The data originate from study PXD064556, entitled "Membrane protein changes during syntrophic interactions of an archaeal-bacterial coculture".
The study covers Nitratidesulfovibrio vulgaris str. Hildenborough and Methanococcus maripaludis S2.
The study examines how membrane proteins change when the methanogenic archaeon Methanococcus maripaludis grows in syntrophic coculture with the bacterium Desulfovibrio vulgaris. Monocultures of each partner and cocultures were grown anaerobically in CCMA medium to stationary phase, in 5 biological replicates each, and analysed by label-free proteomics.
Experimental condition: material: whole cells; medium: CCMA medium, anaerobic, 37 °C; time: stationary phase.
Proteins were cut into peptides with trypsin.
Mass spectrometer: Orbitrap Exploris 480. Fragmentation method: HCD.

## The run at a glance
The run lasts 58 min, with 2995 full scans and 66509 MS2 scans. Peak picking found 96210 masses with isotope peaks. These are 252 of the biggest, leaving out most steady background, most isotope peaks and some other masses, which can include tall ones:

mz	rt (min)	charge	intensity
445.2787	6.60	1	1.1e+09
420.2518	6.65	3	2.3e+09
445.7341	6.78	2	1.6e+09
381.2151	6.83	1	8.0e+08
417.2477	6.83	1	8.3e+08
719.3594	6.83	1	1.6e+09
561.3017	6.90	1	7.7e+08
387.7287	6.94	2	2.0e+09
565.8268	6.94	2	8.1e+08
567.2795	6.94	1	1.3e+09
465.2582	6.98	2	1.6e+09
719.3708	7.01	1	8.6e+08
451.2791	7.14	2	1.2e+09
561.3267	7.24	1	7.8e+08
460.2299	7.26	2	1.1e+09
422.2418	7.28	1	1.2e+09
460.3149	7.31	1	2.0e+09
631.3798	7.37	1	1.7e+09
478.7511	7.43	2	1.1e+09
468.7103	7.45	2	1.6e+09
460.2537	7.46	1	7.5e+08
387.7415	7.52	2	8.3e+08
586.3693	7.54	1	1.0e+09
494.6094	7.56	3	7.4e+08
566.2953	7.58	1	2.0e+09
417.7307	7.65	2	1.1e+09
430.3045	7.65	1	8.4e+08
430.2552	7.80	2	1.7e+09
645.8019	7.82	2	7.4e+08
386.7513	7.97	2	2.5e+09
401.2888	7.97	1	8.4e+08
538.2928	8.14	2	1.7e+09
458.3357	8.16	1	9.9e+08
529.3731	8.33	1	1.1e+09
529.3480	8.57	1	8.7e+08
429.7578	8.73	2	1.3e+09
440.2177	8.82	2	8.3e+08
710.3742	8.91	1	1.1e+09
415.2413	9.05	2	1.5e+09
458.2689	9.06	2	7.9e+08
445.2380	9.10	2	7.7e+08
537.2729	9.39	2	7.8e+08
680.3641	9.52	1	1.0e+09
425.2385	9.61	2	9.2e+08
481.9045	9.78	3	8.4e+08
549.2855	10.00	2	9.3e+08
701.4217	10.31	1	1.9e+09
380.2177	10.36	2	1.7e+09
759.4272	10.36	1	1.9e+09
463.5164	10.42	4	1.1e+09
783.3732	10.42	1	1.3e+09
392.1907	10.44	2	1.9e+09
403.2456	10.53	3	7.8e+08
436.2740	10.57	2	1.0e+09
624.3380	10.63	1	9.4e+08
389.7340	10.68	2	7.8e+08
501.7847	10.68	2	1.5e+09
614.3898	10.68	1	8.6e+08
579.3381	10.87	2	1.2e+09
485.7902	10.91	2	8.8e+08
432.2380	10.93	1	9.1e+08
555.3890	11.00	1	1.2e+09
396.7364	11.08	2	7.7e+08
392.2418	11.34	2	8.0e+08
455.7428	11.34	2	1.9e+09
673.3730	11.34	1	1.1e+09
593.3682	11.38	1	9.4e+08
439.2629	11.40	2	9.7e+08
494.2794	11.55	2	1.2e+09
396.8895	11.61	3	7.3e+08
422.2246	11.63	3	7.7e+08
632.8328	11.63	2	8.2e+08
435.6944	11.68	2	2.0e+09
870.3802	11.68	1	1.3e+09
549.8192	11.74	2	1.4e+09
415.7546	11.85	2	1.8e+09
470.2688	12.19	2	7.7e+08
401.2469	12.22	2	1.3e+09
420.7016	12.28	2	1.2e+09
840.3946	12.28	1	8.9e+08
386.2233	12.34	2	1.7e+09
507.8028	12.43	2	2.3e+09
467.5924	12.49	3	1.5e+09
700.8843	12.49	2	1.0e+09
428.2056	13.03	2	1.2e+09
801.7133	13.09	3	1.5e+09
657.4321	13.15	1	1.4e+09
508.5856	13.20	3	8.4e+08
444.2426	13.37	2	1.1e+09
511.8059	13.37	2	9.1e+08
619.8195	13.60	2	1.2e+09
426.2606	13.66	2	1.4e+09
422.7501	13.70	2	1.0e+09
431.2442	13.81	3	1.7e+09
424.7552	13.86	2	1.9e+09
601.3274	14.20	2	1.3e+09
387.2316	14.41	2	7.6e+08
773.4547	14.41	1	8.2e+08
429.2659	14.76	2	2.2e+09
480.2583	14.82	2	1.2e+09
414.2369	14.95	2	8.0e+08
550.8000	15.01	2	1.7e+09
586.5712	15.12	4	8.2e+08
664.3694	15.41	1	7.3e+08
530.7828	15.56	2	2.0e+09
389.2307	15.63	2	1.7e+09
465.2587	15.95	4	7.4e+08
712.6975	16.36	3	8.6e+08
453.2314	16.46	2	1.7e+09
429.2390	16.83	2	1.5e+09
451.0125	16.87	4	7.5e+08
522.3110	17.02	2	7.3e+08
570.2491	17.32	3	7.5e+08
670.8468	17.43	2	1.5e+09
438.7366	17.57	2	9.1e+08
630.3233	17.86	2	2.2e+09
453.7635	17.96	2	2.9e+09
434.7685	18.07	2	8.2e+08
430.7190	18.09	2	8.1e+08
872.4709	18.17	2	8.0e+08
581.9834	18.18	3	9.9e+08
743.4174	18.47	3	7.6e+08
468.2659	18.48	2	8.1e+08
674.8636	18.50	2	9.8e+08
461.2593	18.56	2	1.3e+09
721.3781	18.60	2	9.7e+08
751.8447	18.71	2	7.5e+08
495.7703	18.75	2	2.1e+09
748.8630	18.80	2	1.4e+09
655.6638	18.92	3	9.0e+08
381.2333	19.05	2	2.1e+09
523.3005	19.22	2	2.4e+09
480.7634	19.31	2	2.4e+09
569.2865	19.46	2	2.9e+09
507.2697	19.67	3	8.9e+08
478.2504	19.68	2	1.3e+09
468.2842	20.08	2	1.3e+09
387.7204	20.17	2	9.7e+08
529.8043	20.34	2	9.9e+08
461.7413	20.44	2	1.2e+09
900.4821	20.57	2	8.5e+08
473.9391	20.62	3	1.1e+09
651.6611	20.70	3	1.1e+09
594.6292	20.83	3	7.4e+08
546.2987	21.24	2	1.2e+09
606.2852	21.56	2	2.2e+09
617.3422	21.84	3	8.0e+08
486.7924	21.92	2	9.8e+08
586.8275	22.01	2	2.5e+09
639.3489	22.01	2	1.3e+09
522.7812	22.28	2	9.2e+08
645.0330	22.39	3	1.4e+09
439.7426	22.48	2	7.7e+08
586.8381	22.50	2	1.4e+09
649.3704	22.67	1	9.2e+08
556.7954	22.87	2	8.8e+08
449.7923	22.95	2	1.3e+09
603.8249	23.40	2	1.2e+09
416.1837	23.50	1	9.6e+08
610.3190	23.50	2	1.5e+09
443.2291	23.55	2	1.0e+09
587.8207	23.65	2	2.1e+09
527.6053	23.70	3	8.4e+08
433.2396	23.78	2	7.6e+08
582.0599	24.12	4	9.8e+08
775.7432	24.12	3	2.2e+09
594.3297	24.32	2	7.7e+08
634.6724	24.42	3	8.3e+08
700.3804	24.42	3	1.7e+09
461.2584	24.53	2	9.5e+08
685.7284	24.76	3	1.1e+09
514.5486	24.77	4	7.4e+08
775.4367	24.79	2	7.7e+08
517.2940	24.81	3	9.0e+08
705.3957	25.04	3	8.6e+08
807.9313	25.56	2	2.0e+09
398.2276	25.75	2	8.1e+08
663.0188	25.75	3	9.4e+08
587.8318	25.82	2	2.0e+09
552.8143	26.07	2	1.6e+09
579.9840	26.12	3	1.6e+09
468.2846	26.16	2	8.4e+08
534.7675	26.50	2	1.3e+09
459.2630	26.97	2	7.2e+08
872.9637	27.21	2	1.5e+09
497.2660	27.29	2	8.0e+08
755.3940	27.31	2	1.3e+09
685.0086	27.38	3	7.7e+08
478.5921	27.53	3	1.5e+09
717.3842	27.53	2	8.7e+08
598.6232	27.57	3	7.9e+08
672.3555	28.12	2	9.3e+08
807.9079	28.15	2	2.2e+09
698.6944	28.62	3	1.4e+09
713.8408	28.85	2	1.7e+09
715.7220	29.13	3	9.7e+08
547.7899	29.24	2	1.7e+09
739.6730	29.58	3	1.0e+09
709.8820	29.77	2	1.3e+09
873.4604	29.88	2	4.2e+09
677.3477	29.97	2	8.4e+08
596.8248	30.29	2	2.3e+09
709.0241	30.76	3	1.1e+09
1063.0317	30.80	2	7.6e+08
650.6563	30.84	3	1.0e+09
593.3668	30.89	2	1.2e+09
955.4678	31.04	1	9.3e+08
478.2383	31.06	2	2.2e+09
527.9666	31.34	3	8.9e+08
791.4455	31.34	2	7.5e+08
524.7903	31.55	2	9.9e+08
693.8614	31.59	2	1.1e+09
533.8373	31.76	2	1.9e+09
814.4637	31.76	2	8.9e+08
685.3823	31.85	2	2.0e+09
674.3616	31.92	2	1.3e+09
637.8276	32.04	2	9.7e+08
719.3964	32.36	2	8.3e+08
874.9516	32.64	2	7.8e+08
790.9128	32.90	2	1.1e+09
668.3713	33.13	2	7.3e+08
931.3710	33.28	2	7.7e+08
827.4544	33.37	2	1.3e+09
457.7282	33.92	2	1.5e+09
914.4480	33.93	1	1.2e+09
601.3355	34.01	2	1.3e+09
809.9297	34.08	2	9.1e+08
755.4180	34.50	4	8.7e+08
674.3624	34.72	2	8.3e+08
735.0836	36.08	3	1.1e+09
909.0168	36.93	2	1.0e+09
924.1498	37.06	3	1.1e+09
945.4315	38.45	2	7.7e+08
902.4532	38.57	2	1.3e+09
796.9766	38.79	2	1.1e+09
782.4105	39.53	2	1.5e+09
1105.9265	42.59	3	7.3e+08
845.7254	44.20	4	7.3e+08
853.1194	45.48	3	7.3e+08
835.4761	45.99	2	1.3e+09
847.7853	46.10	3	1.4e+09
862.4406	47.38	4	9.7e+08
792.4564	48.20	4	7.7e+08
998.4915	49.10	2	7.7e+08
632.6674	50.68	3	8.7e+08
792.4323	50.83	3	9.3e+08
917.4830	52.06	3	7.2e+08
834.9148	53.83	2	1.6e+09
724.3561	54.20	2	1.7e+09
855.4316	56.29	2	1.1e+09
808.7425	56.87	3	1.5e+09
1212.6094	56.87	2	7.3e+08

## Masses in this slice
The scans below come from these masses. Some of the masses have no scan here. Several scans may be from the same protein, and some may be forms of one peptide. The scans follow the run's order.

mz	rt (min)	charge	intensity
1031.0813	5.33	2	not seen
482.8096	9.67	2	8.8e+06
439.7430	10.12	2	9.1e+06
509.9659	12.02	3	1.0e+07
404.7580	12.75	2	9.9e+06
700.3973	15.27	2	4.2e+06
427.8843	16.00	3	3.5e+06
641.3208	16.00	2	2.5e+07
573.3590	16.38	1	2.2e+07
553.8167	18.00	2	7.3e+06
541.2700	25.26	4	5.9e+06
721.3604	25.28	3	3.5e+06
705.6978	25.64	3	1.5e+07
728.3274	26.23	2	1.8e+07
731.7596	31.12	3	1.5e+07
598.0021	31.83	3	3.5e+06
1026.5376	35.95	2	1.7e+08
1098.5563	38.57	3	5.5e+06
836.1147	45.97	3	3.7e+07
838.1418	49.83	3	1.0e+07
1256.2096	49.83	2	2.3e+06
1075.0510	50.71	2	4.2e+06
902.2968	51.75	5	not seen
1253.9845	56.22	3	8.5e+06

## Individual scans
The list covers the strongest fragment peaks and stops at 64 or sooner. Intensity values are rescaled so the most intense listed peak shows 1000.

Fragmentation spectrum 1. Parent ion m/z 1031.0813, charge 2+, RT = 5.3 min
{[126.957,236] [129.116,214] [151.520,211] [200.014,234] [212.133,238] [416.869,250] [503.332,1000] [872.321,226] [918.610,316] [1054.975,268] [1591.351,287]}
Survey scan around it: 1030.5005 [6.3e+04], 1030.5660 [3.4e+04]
Fragment ions: y4 at 503.332
Candidates: {"NLEEGLKVTAFLNEISRK": "45%"}
From: Uncharacterized protein (HNP95_000124, A0A7J9PQM3, Methanococcus maripaludis), if the peptide is right

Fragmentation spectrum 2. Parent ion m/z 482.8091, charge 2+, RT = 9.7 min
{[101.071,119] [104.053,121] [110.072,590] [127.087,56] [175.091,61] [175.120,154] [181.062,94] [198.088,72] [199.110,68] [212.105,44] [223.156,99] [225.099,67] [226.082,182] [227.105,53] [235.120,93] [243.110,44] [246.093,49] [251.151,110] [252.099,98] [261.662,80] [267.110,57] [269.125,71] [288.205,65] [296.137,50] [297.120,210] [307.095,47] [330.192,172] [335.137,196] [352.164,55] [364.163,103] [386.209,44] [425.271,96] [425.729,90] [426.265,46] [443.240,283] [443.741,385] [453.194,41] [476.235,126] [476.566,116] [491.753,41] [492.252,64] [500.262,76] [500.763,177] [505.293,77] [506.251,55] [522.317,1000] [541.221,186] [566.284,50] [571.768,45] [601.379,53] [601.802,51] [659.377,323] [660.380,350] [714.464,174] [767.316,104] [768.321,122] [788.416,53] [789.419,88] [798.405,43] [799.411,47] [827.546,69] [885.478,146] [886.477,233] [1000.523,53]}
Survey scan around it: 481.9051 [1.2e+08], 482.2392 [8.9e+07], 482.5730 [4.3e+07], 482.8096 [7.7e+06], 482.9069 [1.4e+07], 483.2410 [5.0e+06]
Fragment ions: imm. H at 110.072 | y7 at 714.464 | y1 at 175.120 | b2 at 251.151 | a2 at 223.156 | y8 at 827.546 | y6 at 601.379
Candidates: {"HLLLAGGKR": "98%"}
From: Bifunctional short chain isoprenyl diphosphate synthase (idsA, Q6M172, Methanococcus maripaludis)

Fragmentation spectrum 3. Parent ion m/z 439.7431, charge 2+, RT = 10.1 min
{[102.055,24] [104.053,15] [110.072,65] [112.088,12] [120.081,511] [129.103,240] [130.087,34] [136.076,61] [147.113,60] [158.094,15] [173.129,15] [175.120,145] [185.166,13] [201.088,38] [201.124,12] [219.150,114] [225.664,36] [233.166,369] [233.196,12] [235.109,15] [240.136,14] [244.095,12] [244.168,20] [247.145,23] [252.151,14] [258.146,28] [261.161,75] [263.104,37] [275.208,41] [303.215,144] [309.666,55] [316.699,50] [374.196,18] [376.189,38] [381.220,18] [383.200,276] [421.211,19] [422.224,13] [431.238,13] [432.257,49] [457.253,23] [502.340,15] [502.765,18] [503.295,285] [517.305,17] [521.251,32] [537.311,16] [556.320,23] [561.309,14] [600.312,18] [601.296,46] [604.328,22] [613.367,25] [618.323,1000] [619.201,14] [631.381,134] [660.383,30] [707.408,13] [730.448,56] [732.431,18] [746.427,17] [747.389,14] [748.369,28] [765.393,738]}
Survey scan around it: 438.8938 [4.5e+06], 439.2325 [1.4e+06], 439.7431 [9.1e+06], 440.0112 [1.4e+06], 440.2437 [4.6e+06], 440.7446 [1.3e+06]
Fragment ions: y5 at 618.323 | y6 at 765.393 | imm. F at 120.081 | a2 at 233.166 | y4 at 503.295 | y6 2+ at 383.200 | y1 at 175.120 | y2 at 303.215 | b2 at 261.161 | y5 2+ at 309.666 | y3 at 432.257 | y5-NH3 at 601.296 | internal-AE at 201.088 | b3 at 376.189 | internal-FD at 263.104 | y6-NH3 at 748.369 | internal-EK at 258.146 | imm. E at 102.055 | y5-H2O at 600.312 | y6-H2O 2+ at 374.196 | y1-NH3 at 158.094 | internal-FD-CO at 235.109 | y4 2+ at 252.151 | internal-EK-H2O at 240.136 | imm. R-NH3 at 112.088
Candidates: {"IFDAEKR": "99%"}
From: Bifunctional short chain isoprenyl diphosphate synthase (idsA, Q6M172, Methanococcus maripaludis)

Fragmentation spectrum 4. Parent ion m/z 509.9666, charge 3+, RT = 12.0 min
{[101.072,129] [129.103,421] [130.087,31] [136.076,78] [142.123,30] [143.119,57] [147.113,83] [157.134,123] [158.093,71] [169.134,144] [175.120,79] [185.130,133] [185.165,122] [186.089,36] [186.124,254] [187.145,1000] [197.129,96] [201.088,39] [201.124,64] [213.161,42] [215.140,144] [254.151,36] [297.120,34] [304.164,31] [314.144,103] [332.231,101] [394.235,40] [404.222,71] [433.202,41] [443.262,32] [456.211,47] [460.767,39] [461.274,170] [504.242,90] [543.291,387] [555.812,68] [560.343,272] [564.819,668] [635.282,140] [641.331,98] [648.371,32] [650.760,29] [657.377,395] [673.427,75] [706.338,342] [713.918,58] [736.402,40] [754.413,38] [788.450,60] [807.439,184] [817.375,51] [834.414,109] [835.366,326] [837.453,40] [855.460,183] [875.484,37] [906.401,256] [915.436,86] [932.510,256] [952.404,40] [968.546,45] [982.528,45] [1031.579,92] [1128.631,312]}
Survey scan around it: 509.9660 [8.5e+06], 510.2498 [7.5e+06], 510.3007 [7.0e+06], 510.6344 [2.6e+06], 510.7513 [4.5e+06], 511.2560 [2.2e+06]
Fragment ions: a2 at 187.145 | y11 2+ at 564.819 | y1-H2O at 129.103 | y13 2+ at 657.377 | y11 at 1128.631 | y5 at 560.343 | y9 at 932.510 | internal-GK at 186.124 | b9 at 855.460 | y4 at 461.274 | b2 at 215.140 | internal-IV-CO at 185.165 | y3 at 332.231 | b2-H2O at 197.129 | y10 at 1031.579 | y1 at 147.113 | y6 at 673.427 | y11-H2O 2+ at 555.812 | y7 at 788.450 | y14 2+ at 713.918 | internal-PVGSD at 456.211 | b10 at 968.546 | internal-IV at 213.161 | b9-H2O at 837.453 | y8 at 875.484 | b3-H2O at 254.151 | y13-H2O 2+ at 648.371 | y4-H2O at 443.262 | y1-NH3 at 130.087
Candidates: {"TIGKPVGSDIVEGKK": "99%"}
From: Bifunctional short chain isoprenyl diphosphate synthase (idsA, Q6M172, Methanococcus maripaludis)

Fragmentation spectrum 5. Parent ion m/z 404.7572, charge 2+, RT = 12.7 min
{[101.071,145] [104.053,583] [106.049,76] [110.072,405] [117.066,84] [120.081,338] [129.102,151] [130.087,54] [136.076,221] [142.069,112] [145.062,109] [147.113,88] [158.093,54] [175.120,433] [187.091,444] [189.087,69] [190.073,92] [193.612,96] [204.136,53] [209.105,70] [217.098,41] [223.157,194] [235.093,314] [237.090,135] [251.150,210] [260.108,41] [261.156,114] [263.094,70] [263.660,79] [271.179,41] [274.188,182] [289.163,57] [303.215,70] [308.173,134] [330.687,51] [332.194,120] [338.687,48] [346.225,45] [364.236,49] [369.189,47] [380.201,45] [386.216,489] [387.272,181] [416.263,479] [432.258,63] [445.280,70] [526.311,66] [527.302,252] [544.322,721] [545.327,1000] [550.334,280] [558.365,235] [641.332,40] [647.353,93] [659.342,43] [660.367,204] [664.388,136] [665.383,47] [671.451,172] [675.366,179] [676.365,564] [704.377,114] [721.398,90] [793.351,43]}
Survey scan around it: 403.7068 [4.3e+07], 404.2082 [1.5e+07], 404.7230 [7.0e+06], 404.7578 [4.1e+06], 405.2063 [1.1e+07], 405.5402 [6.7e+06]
Relative to scan 2, this peptide measures about 156.10 Da lighter. Shared peaks include that scan's b2. Shifted by that mass: scan 2's y6 to 445.280 (y5 here), y7 to 558.365 (y6 here), y8 to 671.451 (y7 here).
Fragment ions: imm. H at 110.072 | y6 at 558.365 | b2 at 251.150 | a2 at 223.157 | y7 at 671.451 | y1-H2O at 129.102 | y4 at 332.194 | y3 at 261.156 | y1 at 147.113 | y5 at 445.280 | y1-NH3 at 130.087 | y2 at 204.136 | b3 at 364.236 | b3-H2O at 346.225
Candidates: {"HLLLAGGK": "99%"}
From: Bifunctional short chain isoprenyl diphosphate synthase (idsA, Q6M172, Methanococcus maripaludis)

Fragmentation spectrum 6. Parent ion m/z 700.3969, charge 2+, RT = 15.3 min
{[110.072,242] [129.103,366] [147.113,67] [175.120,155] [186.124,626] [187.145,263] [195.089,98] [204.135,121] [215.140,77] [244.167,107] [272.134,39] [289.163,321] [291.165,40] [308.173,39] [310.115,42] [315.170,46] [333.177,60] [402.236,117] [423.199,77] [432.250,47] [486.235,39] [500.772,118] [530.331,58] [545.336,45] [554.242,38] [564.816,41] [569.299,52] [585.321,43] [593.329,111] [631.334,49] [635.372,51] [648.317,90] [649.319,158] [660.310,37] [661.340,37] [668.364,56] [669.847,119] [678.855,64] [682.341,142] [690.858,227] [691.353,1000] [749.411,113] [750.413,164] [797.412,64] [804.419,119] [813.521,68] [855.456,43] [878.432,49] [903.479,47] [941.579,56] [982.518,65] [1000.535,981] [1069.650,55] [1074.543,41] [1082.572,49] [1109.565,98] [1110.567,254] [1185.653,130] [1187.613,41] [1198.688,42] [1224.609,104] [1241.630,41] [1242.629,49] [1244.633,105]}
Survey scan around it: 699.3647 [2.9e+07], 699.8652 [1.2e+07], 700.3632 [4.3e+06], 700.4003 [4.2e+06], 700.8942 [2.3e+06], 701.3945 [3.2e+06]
Relative to scan 4, the neutral mass is about 128.10 Da lighter. The peaks in common include that scan's b2, b9 and y1. Moved by the same mass: that scan's y3 to 204.135 (y2 here), y4 to 333.177 (y3 here), y5 to 432.250 (y4 here), y6 to 545.336 (y5 here), y9 to 804.419 (y8 here).
Fragment ions: y10 at 1000.535 | y2-H2O at 186.124 | y1-H2O at 129.103 | a2 at 187.145 | y12 at 1185.653 | y2 at 204.135 | y8 at 804.419 | y10 2+ at 500.772 | y12 2+ at 593.329 | a3 at 244.167 | b2 at 215.140 | y1 at 147.113 | y10-H2O at 982.518 | y3 at 333.177 | internal-PVGSDI at 569.299 | y9 at 903.479 | y4 at 432.250 | y3-H2O at 315.170 | y5 at 545.336 | b9 at 855.456 | y11 2+ at 564.816
Candidates: {"TIGKPVGSDIVEGK": "99%"}
From: Bifunctional short chain isoprenyl diphosphate synthase (idsA, Q6M172, Methanococcus maripaludis)
Further peaks fit a co-eluting peptide: MAEGAQLAVKPSAK (2+), giving y4 at 402.236 | y5 at 530.331 | y8 at 813.521 | y9 at 941.579 | y12 at 1198.688

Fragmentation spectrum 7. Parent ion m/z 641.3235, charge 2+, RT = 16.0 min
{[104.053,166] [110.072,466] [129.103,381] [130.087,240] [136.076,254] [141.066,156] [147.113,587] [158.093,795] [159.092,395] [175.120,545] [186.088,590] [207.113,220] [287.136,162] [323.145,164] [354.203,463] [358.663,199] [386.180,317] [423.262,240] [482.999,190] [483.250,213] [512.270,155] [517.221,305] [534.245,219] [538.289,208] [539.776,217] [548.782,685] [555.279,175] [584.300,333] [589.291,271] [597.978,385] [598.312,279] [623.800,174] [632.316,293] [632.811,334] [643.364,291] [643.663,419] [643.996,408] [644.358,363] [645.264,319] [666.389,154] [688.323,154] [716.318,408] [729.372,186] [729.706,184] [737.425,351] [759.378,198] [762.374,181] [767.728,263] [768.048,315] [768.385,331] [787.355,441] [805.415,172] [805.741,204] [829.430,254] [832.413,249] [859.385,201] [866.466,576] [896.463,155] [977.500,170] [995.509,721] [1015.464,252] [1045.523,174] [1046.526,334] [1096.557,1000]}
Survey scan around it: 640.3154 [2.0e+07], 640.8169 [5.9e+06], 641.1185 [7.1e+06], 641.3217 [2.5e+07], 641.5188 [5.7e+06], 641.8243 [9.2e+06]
Fragment ions: y9 at 1096.557 | a2 at 158.093 | y8 at 995.509 | y9 2+ at 548.782 | b2 at 186.088 | y1 at 147.113 | y7 at 866.466 | y1-H2O at 129.103 | y6 at 737.425 | precursor-NH3 2+ at 632.811 | y10 2+ at 584.300 | precursor-H2O 2+ at 632.316 | imm. Y at 136.076 | y3 at 423.262 | y1-NH3 at 130.087 | y9-H2O 2+ at 539.776 | y4 at 538.289 | b8 at 859.385 | y8-H2O at 977.500 | b3 at 287.136 | y5 at 666.389
Candidates: {"NATEEAKDYLK": "99%"}
From: Bifunctional short chain isoprenyl diphosphate synthase (idsA, Q6M172, Methanococcus maripaludis)
Further peaks fit a co-eluting peptide: RDNMQAAIDAWHKEHQGRPHDAAAYRR (5+), giving y1 at 175.120 | b3 at 386.180 | b4 at 517.221 | b6 at 716.318 | b7 at 787.355 | b9 at 1015.464

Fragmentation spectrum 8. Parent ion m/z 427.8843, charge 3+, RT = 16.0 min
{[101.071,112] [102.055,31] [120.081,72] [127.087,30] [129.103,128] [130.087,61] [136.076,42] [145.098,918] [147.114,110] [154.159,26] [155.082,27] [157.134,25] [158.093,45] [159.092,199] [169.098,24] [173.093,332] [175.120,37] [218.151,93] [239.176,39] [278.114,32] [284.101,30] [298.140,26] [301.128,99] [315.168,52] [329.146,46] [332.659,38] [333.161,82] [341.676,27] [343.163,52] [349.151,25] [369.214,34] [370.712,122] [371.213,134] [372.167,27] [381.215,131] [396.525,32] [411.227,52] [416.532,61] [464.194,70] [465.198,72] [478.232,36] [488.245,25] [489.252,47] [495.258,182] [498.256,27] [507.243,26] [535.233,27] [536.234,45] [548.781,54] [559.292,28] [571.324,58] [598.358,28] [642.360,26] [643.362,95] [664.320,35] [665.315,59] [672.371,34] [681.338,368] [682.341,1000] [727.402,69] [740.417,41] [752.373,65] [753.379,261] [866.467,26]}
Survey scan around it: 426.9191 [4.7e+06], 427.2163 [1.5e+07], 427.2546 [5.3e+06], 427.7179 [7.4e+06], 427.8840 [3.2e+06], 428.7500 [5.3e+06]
Same neutral mass as scan 7, at another charge and at about the same time. Shared peaks include that scan's y1, y7 and y9 2+.
Fragment ions: y1-H2O at 129.103 | y1 at 147.114 | y1-NH3 at 130.087 | y9 2+ at 548.781 | y8-H2O 2+ at 489.252 | a2 at 158.093 | imm. Y at 136.076 | y6 2+ at 369.214 | imm. E at 102.055 | y8 2+ at 498.256 | y7 at 866.467
Candidates: {"NATEEAKDYLK": "90%"}
From: Bifunctional short chain isoprenyl diphosphate synthase (idsA, Q6M172, Methanococcus maripaludis)
Further peaks fit a co-eluting peptide: TAWNYAK (2+), giving b2 at 173.093 | y2 at 218.151 | y3 at 381.215 | y4 at 495.258 | y5 at 681.338 | y6 at 752.373

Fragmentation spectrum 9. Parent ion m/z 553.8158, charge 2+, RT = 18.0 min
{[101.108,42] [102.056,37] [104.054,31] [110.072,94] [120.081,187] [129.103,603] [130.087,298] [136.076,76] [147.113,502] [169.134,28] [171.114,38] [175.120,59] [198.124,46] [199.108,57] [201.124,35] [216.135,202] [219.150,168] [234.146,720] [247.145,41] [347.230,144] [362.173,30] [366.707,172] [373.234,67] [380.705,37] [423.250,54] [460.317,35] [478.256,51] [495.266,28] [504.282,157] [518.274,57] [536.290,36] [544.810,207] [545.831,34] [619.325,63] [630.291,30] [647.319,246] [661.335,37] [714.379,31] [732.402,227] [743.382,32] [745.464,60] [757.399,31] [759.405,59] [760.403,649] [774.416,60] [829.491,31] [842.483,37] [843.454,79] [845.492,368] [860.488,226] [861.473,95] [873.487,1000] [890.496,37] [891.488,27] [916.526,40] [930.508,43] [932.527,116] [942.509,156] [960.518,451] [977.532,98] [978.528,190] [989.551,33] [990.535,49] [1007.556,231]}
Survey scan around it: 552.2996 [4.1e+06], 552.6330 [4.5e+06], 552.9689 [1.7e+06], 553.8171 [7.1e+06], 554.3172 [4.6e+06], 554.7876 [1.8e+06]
Fragment ions: b7 at 873.487 | y2 at 234.146 | b6 at 760.403 | y1-H2O at 129.103 | y1 at 147.113 | b8 at 960.518 | a7 at 845.492 | y1-NH3 at 130.087 | b5 at 647.319 | y8 at 1007.556 | y7 at 860.488 | precursor-H2O 2+ at 544.810 | y2-H2O at 216.135 | imm. F at 120.081 | a2 at 219.150 | y8 2+ at 504.282 | b8-H2O at 942.509 | y3 at 347.230 | a8 at 932.527 | y7-NH3 at 843.454 | y6 2+ at 373.234 | a5 at 619.325 | y6 at 745.464 | b4 at 518.274 | y8-NH3 at 990.535 | imm. K at 101.108 | b2 at 247.145 | imm. E at 102.056 | y7-H2O at 842.483 | b6 2+ at 380.705 | y4 at 460.317 | internal-LS at 201.124 | y8-H2O at 989.551 | b6-NH3 at 743.382 | b5-NH3 at 630.291 | b3 at 362.173
Candidates: {"VFDREILSK": "99%"}
From: Bifunctional short chain isoprenyl diphosphate synthase (idsA, Q6M172, Methanococcus maripaludis)

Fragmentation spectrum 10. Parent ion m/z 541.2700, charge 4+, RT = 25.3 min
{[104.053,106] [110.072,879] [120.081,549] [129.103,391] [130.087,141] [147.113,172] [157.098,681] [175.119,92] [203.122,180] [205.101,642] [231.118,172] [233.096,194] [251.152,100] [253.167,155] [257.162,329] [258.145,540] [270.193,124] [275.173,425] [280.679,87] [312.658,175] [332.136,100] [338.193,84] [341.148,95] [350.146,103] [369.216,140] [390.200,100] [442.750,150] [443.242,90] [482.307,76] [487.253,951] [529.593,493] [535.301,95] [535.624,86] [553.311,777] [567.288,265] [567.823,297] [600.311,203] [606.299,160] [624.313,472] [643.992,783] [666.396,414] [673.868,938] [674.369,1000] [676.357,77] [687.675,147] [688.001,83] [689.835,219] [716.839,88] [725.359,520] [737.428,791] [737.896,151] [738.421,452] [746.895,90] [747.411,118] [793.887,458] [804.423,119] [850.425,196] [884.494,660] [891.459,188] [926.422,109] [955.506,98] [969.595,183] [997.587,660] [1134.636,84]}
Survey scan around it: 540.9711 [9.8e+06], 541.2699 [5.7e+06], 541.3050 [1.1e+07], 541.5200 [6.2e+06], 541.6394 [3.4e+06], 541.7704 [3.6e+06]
Fragment ions: imm. H at 110.072 | y16 3+ at 643.992 | a2 at 205.101 | y12 2+ at 725.359 | y13 3+ at 529.593 | y10 2+ at 624.313 | y13 2+ at 793.887 | y14 3+ at 567.288 | y11 2+ at 689.835 | y15 3+ at 600.311 | y14 2+ at 850.425 | b2 at 233.096 | y7 at 891.459 | y17 3+ at 687.675 | y6 at 804.423 | imm. M at 104.053 | y1 at 175.119 | y12-NH3 2+ at 716.839 | y4 2+ at 280.679 | y5 2+ at 338.193
Candidates: {"TMMVIHAMENLSEDKKER": "99%"}
From: Bifunctional short chain isoprenyl diphosphate synthase (idsA, Q6M172, Methanococcus maripaludis)
Further peaks fit a co-eluting peptide: IRPADIAFLHPDQK (3+), giving y1 at 147.113 | b2 at 270.193 | y2 at 275.173 | y3 at 390.200 | y4 at 487.253 | b5 at 553.311 | b6 at 666.396 | y8 at 955.506 | b9 at 997.587

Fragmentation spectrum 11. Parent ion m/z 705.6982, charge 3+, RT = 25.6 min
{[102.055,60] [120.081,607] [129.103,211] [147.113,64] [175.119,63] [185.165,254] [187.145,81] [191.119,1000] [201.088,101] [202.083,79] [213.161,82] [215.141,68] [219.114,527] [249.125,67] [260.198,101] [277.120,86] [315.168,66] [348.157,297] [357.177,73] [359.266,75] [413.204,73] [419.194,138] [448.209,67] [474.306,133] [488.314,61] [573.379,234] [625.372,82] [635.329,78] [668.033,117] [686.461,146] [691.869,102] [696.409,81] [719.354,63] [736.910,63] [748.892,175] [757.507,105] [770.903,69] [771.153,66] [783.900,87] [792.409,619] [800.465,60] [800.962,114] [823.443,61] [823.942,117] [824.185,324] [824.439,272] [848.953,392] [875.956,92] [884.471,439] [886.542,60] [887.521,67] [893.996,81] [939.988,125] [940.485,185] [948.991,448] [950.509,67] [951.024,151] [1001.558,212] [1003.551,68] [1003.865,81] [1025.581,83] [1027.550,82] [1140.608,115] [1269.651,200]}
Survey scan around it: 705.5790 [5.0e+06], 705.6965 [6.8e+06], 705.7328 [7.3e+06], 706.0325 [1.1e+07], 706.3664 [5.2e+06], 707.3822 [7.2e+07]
Fragment ions: a2 at 191.119 | y14 2+ at 792.409 | imm. F at 120.081 | b2 at 219.114 | y17 2+ at 948.991 | y16 2+ at 884.471 | y15 2+ at 848.953 | b3 at 348.157 | internal-VL-CO at 185.165 | y1-H2O at 129.103 | y11 at 1269.651 | y17-NH3 2+ at 940.485 | y13 2+ at 748.892 | b4 at 419.194 | y17-H2O 2+ at 939.988 | y10 at 1140.608 | y12 2+ at 691.869 | internal-EA at 201.088 | y2 at 260.198 | y16-NH3 2+ at 875.956 | y14-NH3 2+ at 783.900 | internal-FE at 277.120 | y9 at 1025.581 | internal-VL at 213.161 | y5 at 625.372 | y6 at 696.409 | internal-SN at 202.083 | y11 2+ at 635.329 | y3 at 359.266 | internal-NIE at 357.177 | internal-FE-CO at 249.125 | internal-LSN at 315.168 | y1 at 147.113 | y4 at 488.314 | imm. E at 102.055
Candidates: {"AFEALSNIEDSNKAHEVLK": "99%"}
From: Bifunctional short chain isoprenyl diphosphate synthase (idsA, Q6M172, Methanococcus maripaludis)
Further peaks fit a co-eluting peptide: ITNWKEVGGKDEAIVVISR (3+), giving y1 at 175.119 | b2 at 215.141 | y4 at 474.306 | y5 at 573.379 | y6 at 686.461 | y8 at 886.542

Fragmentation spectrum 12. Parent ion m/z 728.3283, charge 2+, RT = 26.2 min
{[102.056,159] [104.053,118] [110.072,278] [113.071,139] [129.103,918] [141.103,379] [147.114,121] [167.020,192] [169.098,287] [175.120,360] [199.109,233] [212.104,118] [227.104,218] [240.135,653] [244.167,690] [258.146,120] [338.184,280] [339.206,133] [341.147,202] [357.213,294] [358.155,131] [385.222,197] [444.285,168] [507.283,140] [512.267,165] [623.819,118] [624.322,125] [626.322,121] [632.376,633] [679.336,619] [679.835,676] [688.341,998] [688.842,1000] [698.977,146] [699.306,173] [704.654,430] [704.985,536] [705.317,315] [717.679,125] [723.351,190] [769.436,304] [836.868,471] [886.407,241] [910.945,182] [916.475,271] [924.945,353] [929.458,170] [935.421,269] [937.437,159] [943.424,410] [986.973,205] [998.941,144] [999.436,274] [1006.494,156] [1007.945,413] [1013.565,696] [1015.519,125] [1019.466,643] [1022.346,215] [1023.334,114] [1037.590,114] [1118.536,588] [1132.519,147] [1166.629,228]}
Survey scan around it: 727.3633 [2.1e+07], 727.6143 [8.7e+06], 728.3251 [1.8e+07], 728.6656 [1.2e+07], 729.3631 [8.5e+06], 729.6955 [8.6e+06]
Fragment ions: -
Candidates: no peptide assigned

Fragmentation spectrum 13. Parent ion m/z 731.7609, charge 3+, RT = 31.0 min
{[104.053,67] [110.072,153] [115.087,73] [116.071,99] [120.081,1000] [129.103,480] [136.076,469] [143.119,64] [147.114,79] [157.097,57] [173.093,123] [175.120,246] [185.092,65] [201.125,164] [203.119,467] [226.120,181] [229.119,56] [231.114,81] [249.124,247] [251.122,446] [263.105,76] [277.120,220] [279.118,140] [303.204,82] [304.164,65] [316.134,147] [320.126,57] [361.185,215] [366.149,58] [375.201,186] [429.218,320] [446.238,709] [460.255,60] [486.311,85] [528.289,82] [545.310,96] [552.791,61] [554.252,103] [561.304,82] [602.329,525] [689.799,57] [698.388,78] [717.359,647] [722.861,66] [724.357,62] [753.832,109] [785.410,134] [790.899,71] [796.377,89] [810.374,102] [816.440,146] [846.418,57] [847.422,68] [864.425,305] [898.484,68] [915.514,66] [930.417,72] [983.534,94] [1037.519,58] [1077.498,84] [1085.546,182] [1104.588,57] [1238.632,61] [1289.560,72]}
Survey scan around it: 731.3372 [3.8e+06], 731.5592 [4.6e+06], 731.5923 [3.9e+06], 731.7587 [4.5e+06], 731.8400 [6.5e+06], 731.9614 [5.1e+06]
Fragment ions: -
Candidates: unknown

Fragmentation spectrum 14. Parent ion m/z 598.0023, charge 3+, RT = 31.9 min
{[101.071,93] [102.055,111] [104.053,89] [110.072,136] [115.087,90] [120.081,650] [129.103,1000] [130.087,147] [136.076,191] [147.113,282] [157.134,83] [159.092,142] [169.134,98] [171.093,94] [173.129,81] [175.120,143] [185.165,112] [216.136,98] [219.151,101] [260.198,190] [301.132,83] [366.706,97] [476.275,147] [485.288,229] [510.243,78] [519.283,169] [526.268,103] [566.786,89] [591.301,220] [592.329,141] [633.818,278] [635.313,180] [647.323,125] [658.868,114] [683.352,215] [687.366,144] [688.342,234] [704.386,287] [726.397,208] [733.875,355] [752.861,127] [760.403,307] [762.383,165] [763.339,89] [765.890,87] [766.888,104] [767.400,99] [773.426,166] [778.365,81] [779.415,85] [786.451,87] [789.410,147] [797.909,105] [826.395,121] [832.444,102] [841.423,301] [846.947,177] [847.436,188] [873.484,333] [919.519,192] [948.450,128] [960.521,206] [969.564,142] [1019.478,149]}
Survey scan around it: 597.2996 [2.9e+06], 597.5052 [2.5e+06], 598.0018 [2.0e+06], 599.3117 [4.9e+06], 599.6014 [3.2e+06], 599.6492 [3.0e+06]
Relative to scan 9, this peptide measures about 685.37 Da heavier. Recurring here: that scan's b5, b6, b7, b8 and y1. Moved by the same mass: that scan's y2 to 919.519 (y8 here).
Fragment ions: y1-H2O at 129.103 | imm. F at 120.081 | b7 at 873.484 | b6 at 760.403 | y6 at 704.386 | y1 at 147.113 | y5 at 591.301 | b8 at 960.521 | y8 at 919.519 | y2 at 260.198 | y13 2+ at 773.426 | y4 at 476.275 | y1-NH3 at 130.087 | y6-NH3 at 687.366 | precursor-NH3 3+ at 592.329 | b5 at 647.323 | b11 2+ at 658.868 | imm. E at 102.055 | a2 at 219.151
Candidates: {"VFDREILSKIDSELK": "99%"}
From: Bifunctional short chain isoprenyl diphosphate synthase (idsA, Q6M172, Methanococcus maripaludis)

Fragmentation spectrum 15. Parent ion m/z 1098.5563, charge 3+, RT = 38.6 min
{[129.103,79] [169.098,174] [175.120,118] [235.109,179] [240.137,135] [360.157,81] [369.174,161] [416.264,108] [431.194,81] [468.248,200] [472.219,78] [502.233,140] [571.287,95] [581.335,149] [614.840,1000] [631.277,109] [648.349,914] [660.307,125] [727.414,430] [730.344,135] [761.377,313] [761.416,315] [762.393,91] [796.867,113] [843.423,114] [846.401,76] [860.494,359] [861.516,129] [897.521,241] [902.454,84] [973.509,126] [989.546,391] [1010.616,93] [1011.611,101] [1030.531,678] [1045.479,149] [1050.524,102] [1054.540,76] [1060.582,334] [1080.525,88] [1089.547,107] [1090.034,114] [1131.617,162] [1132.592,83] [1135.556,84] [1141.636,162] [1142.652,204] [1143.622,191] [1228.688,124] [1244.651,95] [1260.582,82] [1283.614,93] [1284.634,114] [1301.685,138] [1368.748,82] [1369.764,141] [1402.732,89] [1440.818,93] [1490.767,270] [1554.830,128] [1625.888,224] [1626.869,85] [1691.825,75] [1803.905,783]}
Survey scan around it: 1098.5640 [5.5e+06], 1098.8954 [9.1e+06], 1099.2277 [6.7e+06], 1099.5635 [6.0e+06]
Fragment ions: y10 at 1030.531 | b15 2+ at 761.377 | y11 at 1143.622 | y13 at 1301.685 | y9 at 973.509 | y6 at 660.307 | y1 at 175.120 | y13-NH3 at 1284.634 | b16 2+ at 796.867 | y12 at 1244.651 | y26 2+ at 1283.614 | y14 at 1402.732 | b13 at 1260.582 | b17 2+ at 846.401 | b17 at 1691.825
Candidates: {"THFATAVM[Oxidation]GISGANFAVAETGTIGLVTNEGNAR": "35%", "TH[Oxidation]FATAVMGISGANFAVAETGTIGLVTNEGNAR": "5%"}

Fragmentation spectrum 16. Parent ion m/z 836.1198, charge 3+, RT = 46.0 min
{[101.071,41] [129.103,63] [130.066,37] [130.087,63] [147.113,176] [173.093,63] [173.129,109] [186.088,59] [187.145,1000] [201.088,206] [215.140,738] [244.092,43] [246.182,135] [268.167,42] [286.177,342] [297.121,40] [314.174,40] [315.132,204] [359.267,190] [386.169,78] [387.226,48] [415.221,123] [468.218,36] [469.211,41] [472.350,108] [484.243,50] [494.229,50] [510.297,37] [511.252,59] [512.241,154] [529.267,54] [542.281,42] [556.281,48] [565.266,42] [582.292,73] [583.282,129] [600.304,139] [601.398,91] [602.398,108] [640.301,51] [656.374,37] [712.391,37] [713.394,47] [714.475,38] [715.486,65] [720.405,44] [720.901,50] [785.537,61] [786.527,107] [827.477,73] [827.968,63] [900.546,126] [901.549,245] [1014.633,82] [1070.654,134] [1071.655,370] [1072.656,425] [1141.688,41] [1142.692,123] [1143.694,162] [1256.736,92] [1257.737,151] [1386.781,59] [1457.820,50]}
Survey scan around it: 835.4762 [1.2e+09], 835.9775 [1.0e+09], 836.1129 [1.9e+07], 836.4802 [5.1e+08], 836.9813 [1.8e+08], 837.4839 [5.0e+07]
Fragment ions: -
Candidates: no reliable match
Part of the spectrum fits: TLAENAGLDAIEILVK (2+), giving y1 at 147.113 | b2 at 215.140 | y2 at 246.182 | b3 at 286.177 | y3 at 359.267 | b4 at 415.221 | y4 at 472.350 | y6 at 714.475 | y8 at 900.546 | y11 at 1141.688

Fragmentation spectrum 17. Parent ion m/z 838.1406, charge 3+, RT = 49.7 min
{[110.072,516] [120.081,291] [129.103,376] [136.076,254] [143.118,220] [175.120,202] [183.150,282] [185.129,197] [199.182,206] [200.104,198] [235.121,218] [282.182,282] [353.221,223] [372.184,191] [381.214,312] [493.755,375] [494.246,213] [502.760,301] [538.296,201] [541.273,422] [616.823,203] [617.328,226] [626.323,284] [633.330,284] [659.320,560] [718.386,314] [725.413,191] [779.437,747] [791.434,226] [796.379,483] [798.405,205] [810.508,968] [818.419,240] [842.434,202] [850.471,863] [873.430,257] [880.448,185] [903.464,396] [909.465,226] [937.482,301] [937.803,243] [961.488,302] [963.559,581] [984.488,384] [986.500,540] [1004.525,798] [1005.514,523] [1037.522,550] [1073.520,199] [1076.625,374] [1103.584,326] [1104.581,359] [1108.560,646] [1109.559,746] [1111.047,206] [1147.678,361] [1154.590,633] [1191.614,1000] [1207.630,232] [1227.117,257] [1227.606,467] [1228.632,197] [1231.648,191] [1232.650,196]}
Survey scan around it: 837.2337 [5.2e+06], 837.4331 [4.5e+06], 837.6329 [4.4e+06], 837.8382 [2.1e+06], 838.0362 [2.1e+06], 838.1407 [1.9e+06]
Fragment ions: y8 at 850.471 | y7 at 779.437 | b11 at 1154.590 | y9 at 963.559 | imm. H at 110.072 | y1-H2O at 129.103 | y10 at 1076.625 | y11 at 1147.678 | b14 2+ at 718.386 | y3 at 381.214 | b12 2+ at 626.323 | internal-PIA at 282.182 | imm. Y at 136.076 | b12-H2O 2+ at 617.328 | a2 at 143.118
Candidates: {"GIPTVHTVYGEPIAILAGDLLYAK picked at isotope +1": "90%"}
From: Bifunctional short chain isoprenyl diphosphate synthase (idsA, Q6M172, Methanococcus maripaludis)

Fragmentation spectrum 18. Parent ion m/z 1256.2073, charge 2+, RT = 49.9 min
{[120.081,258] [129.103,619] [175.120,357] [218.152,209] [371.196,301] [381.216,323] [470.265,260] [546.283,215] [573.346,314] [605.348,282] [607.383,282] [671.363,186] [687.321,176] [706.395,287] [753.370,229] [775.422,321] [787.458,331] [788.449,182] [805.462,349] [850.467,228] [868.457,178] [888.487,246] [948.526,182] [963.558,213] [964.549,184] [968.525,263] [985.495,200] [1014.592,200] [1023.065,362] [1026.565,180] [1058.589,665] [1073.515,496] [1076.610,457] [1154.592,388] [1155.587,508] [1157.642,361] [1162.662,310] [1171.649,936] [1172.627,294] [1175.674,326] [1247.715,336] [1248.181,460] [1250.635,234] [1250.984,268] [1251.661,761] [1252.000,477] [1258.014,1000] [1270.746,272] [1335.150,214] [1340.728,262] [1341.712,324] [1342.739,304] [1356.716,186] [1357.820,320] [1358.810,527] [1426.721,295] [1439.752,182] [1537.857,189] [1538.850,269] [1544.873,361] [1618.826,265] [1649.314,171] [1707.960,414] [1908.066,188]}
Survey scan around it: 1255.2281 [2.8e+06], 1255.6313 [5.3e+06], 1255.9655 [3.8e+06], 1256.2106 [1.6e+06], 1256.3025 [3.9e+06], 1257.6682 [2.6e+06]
Fragment ions: y1-H2O at 129.103 | b11 M+1 at 1155.587 | b11 at 1154.592 | b8 at 805.462 | b8-H2O at 787.458 | y3 at 381.216 | y13 at 1357.820 | b7 at 706.395 | b6 at 605.348 | y5 at 607.383 | b9 at 968.525 | y8 at 850.467 | y9 at 963.558 | y2 at 218.152
Candidates: {"GIPTVHTVYGEPIAILAGDLLYAK": "90%"}
From: Bifunctional short chain isoprenyl diphosphate synthase (idsA, Q6M172, Methanococcus maripaludis)

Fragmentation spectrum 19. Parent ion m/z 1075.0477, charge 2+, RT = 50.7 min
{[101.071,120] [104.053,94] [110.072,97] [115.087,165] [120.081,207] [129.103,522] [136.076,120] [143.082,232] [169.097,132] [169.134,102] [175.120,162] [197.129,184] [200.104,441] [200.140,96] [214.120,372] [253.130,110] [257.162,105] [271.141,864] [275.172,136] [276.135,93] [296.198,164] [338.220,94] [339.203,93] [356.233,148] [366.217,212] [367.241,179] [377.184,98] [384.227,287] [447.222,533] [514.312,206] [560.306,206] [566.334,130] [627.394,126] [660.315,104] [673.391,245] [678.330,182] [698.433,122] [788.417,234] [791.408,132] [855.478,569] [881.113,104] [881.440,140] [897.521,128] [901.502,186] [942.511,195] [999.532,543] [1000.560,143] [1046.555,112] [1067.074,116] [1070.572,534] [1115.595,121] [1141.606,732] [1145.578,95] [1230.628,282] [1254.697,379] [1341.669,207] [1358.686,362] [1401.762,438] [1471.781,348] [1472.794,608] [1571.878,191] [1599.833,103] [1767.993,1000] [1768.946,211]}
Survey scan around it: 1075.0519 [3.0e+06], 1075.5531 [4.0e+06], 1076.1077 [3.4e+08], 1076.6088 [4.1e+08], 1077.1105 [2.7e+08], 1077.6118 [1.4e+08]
Fragment ions: y13 M+1 at 1472.794 | y4 at 447.222 | y1-H2O at 129.103 | y12 at 1358.686 | y13 at 1471.781 | y11 at 1230.628 | y6 at 673.391 | y7 at 788.417 | y12-NH3 at 1341.669 | imm. F at 120.081 | y5 at 560.306 | y8 at 901.502 | b6 at 678.330 | y9 at 1000.560 | y2 at 275.172 | b7 at 791.408 | y10 at 1115.595 | imm. Q at 101.071 | y2-H2O at 257.162 | b6-H2O at 660.315 | y14 at 1599.833 | internal-TFQ at 377.184 | imm. M at 104.053
Candidates: {"IGMTFQIQDDVLDLIGDQK": "99%"}
From: Bifunctional short chain isoprenyl diphosphate synthase (idsA, Q6M172, Methanococcus maripaludis)

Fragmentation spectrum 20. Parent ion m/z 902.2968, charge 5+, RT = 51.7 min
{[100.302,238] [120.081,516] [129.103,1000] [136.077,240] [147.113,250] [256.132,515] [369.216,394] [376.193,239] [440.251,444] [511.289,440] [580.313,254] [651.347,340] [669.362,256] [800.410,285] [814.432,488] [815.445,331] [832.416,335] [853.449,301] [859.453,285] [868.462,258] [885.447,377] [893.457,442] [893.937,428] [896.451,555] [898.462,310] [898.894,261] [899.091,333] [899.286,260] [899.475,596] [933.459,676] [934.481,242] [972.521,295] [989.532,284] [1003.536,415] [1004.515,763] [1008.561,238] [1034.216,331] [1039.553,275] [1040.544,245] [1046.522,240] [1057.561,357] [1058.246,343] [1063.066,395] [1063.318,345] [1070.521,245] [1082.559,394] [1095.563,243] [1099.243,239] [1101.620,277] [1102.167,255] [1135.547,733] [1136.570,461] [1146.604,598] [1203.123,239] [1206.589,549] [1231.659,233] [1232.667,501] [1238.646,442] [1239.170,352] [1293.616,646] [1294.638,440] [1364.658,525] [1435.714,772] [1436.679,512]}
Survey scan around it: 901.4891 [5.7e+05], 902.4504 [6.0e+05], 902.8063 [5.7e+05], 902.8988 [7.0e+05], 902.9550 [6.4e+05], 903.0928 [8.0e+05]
Fragment ions: -
Candidates: not identified
Part of the spectrum fits: SPAIAASAMATVDELSGGR (2+), giving b4 at 369.216 | y4 at 376.193 | b5 at 440.251 | b6 at 511.289 | y8 at 832.416 | y9 at 933.459 | y11 at 1135.547 | y13 at 1293.616

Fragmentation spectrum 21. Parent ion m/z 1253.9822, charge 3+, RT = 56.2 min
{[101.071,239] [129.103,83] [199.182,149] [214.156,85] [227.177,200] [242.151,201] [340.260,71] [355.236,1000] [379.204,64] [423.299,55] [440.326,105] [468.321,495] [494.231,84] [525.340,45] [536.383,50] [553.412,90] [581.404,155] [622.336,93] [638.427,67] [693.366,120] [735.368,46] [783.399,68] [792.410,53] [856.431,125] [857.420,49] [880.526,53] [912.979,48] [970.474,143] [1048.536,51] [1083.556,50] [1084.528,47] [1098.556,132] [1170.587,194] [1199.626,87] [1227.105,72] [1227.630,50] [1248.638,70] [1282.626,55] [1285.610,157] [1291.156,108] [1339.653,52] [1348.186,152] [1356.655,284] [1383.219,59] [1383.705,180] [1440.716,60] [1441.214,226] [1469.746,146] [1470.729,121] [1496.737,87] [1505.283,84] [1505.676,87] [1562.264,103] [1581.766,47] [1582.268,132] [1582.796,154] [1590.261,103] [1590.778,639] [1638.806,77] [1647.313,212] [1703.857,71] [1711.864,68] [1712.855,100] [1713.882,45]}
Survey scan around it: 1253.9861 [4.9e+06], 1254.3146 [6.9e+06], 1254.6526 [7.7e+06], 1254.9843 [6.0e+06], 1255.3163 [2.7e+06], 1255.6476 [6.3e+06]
Fragment ions: b3 at 355.236 | b4 at 468.321 | y12 at 1356.655 | imm. Q at 101.071 | internal-LQ at 242.151 | b2 at 227.177 | y10 at 1170.587 | y11 at 1285.610 | b5 at 581.404 | a2 at 199.182 | y13 at 1469.746 | y8 at 970.474 | y29-NH3 2+ M+1 at 1582.268 | y7 at 856.431 | y6 at 693.366 | a4 at 440.326 | y29 2+ at 1590.261 | y15 M+1 at 1712.855 | a5 at 553.412 | internal-LQ-CO at 214.156 | y4 at 494.231 | y1-H2O at 129.103 | y14-NH3 2+ at 783.399 | y15 at 1711.864 | b6 at 638.427 | y3 at 379.204 | y26 2+ at 1440.716 | b8 at 880.526 | y19 2+ at 1048.536 | y9 at 1083.556 | y16 2+ at 912.979 | y29-NH3 2+ at 1581.766 | y13 2+ at 735.368
Candidates: {"LLQILGNQDANQQEVAEAIELLADSINYAKDTMK": "99%"}
From: Bifunctional short chain isoprenyl diphosphate synthase (idsA, Q6M172, Methanococcus maripaludis)

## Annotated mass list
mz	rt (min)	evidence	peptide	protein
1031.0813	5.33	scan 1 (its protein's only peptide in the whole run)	NLEEGLKVTAFLNEISRK (only a guess)	Uncharacterized protein (A0A7J9PQM3), if the peptide is right (rests on one peptide)
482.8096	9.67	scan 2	HLLLAGGKR	idsA
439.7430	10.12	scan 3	IFDAEKR	idsA
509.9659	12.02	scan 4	TIGKPVGSDIVEGKK	idsA
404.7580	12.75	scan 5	HLLLAGGK	idsA
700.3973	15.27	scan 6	TIGKPVGSDIVEGK	idsA
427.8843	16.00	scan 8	NATEEAKDYLK	idsA
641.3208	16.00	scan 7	NATEEAKDYLK	idsA
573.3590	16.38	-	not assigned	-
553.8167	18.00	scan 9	VFDREILSK	idsA
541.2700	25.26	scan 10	TMMVIHAMENLSEDKKER	idsA
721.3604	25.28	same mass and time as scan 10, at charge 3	TMMVIHAMENLSEDKKER	idsA
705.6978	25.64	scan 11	AFEALSNIEDSNKAHEVLK	idsA
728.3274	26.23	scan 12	not assigned	-
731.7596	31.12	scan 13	not assigned	-
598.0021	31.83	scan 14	VFDREILSKIDSELK	idsA
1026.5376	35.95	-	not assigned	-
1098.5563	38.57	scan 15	THFATAVM[Oxidation]GISGANFAVAETGTIGLVTNEGNAR (only a guess)	-
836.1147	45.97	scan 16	not assigned	-
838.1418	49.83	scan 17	GIPTVHTVYGEPIAILAGDLLYAK picked at isotope +1	idsA
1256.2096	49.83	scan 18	GIPTVHTVYGEPIAILAGDLLYAK	idsA
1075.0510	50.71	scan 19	IGMTFQIQDDVLDLIGDQK	idsA
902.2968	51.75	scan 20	not assigned	-
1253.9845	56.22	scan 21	LLQILGNQDANQQEVAEAIELLADSINYAKDTMK	idsA

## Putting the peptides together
- Scans 2, 3, 4, 5, 6, 7, 8, 9, 10, 11, 14, 17, 18, 19 and 21: 13 peptides of Bifunctional short chain isoprenyl diphosphate synthase (idsA, Q6M172, Methanococcus maripaludis). These scans cover residues 2-16, 31-39, 88-130 and 199-302 of its 317 residues.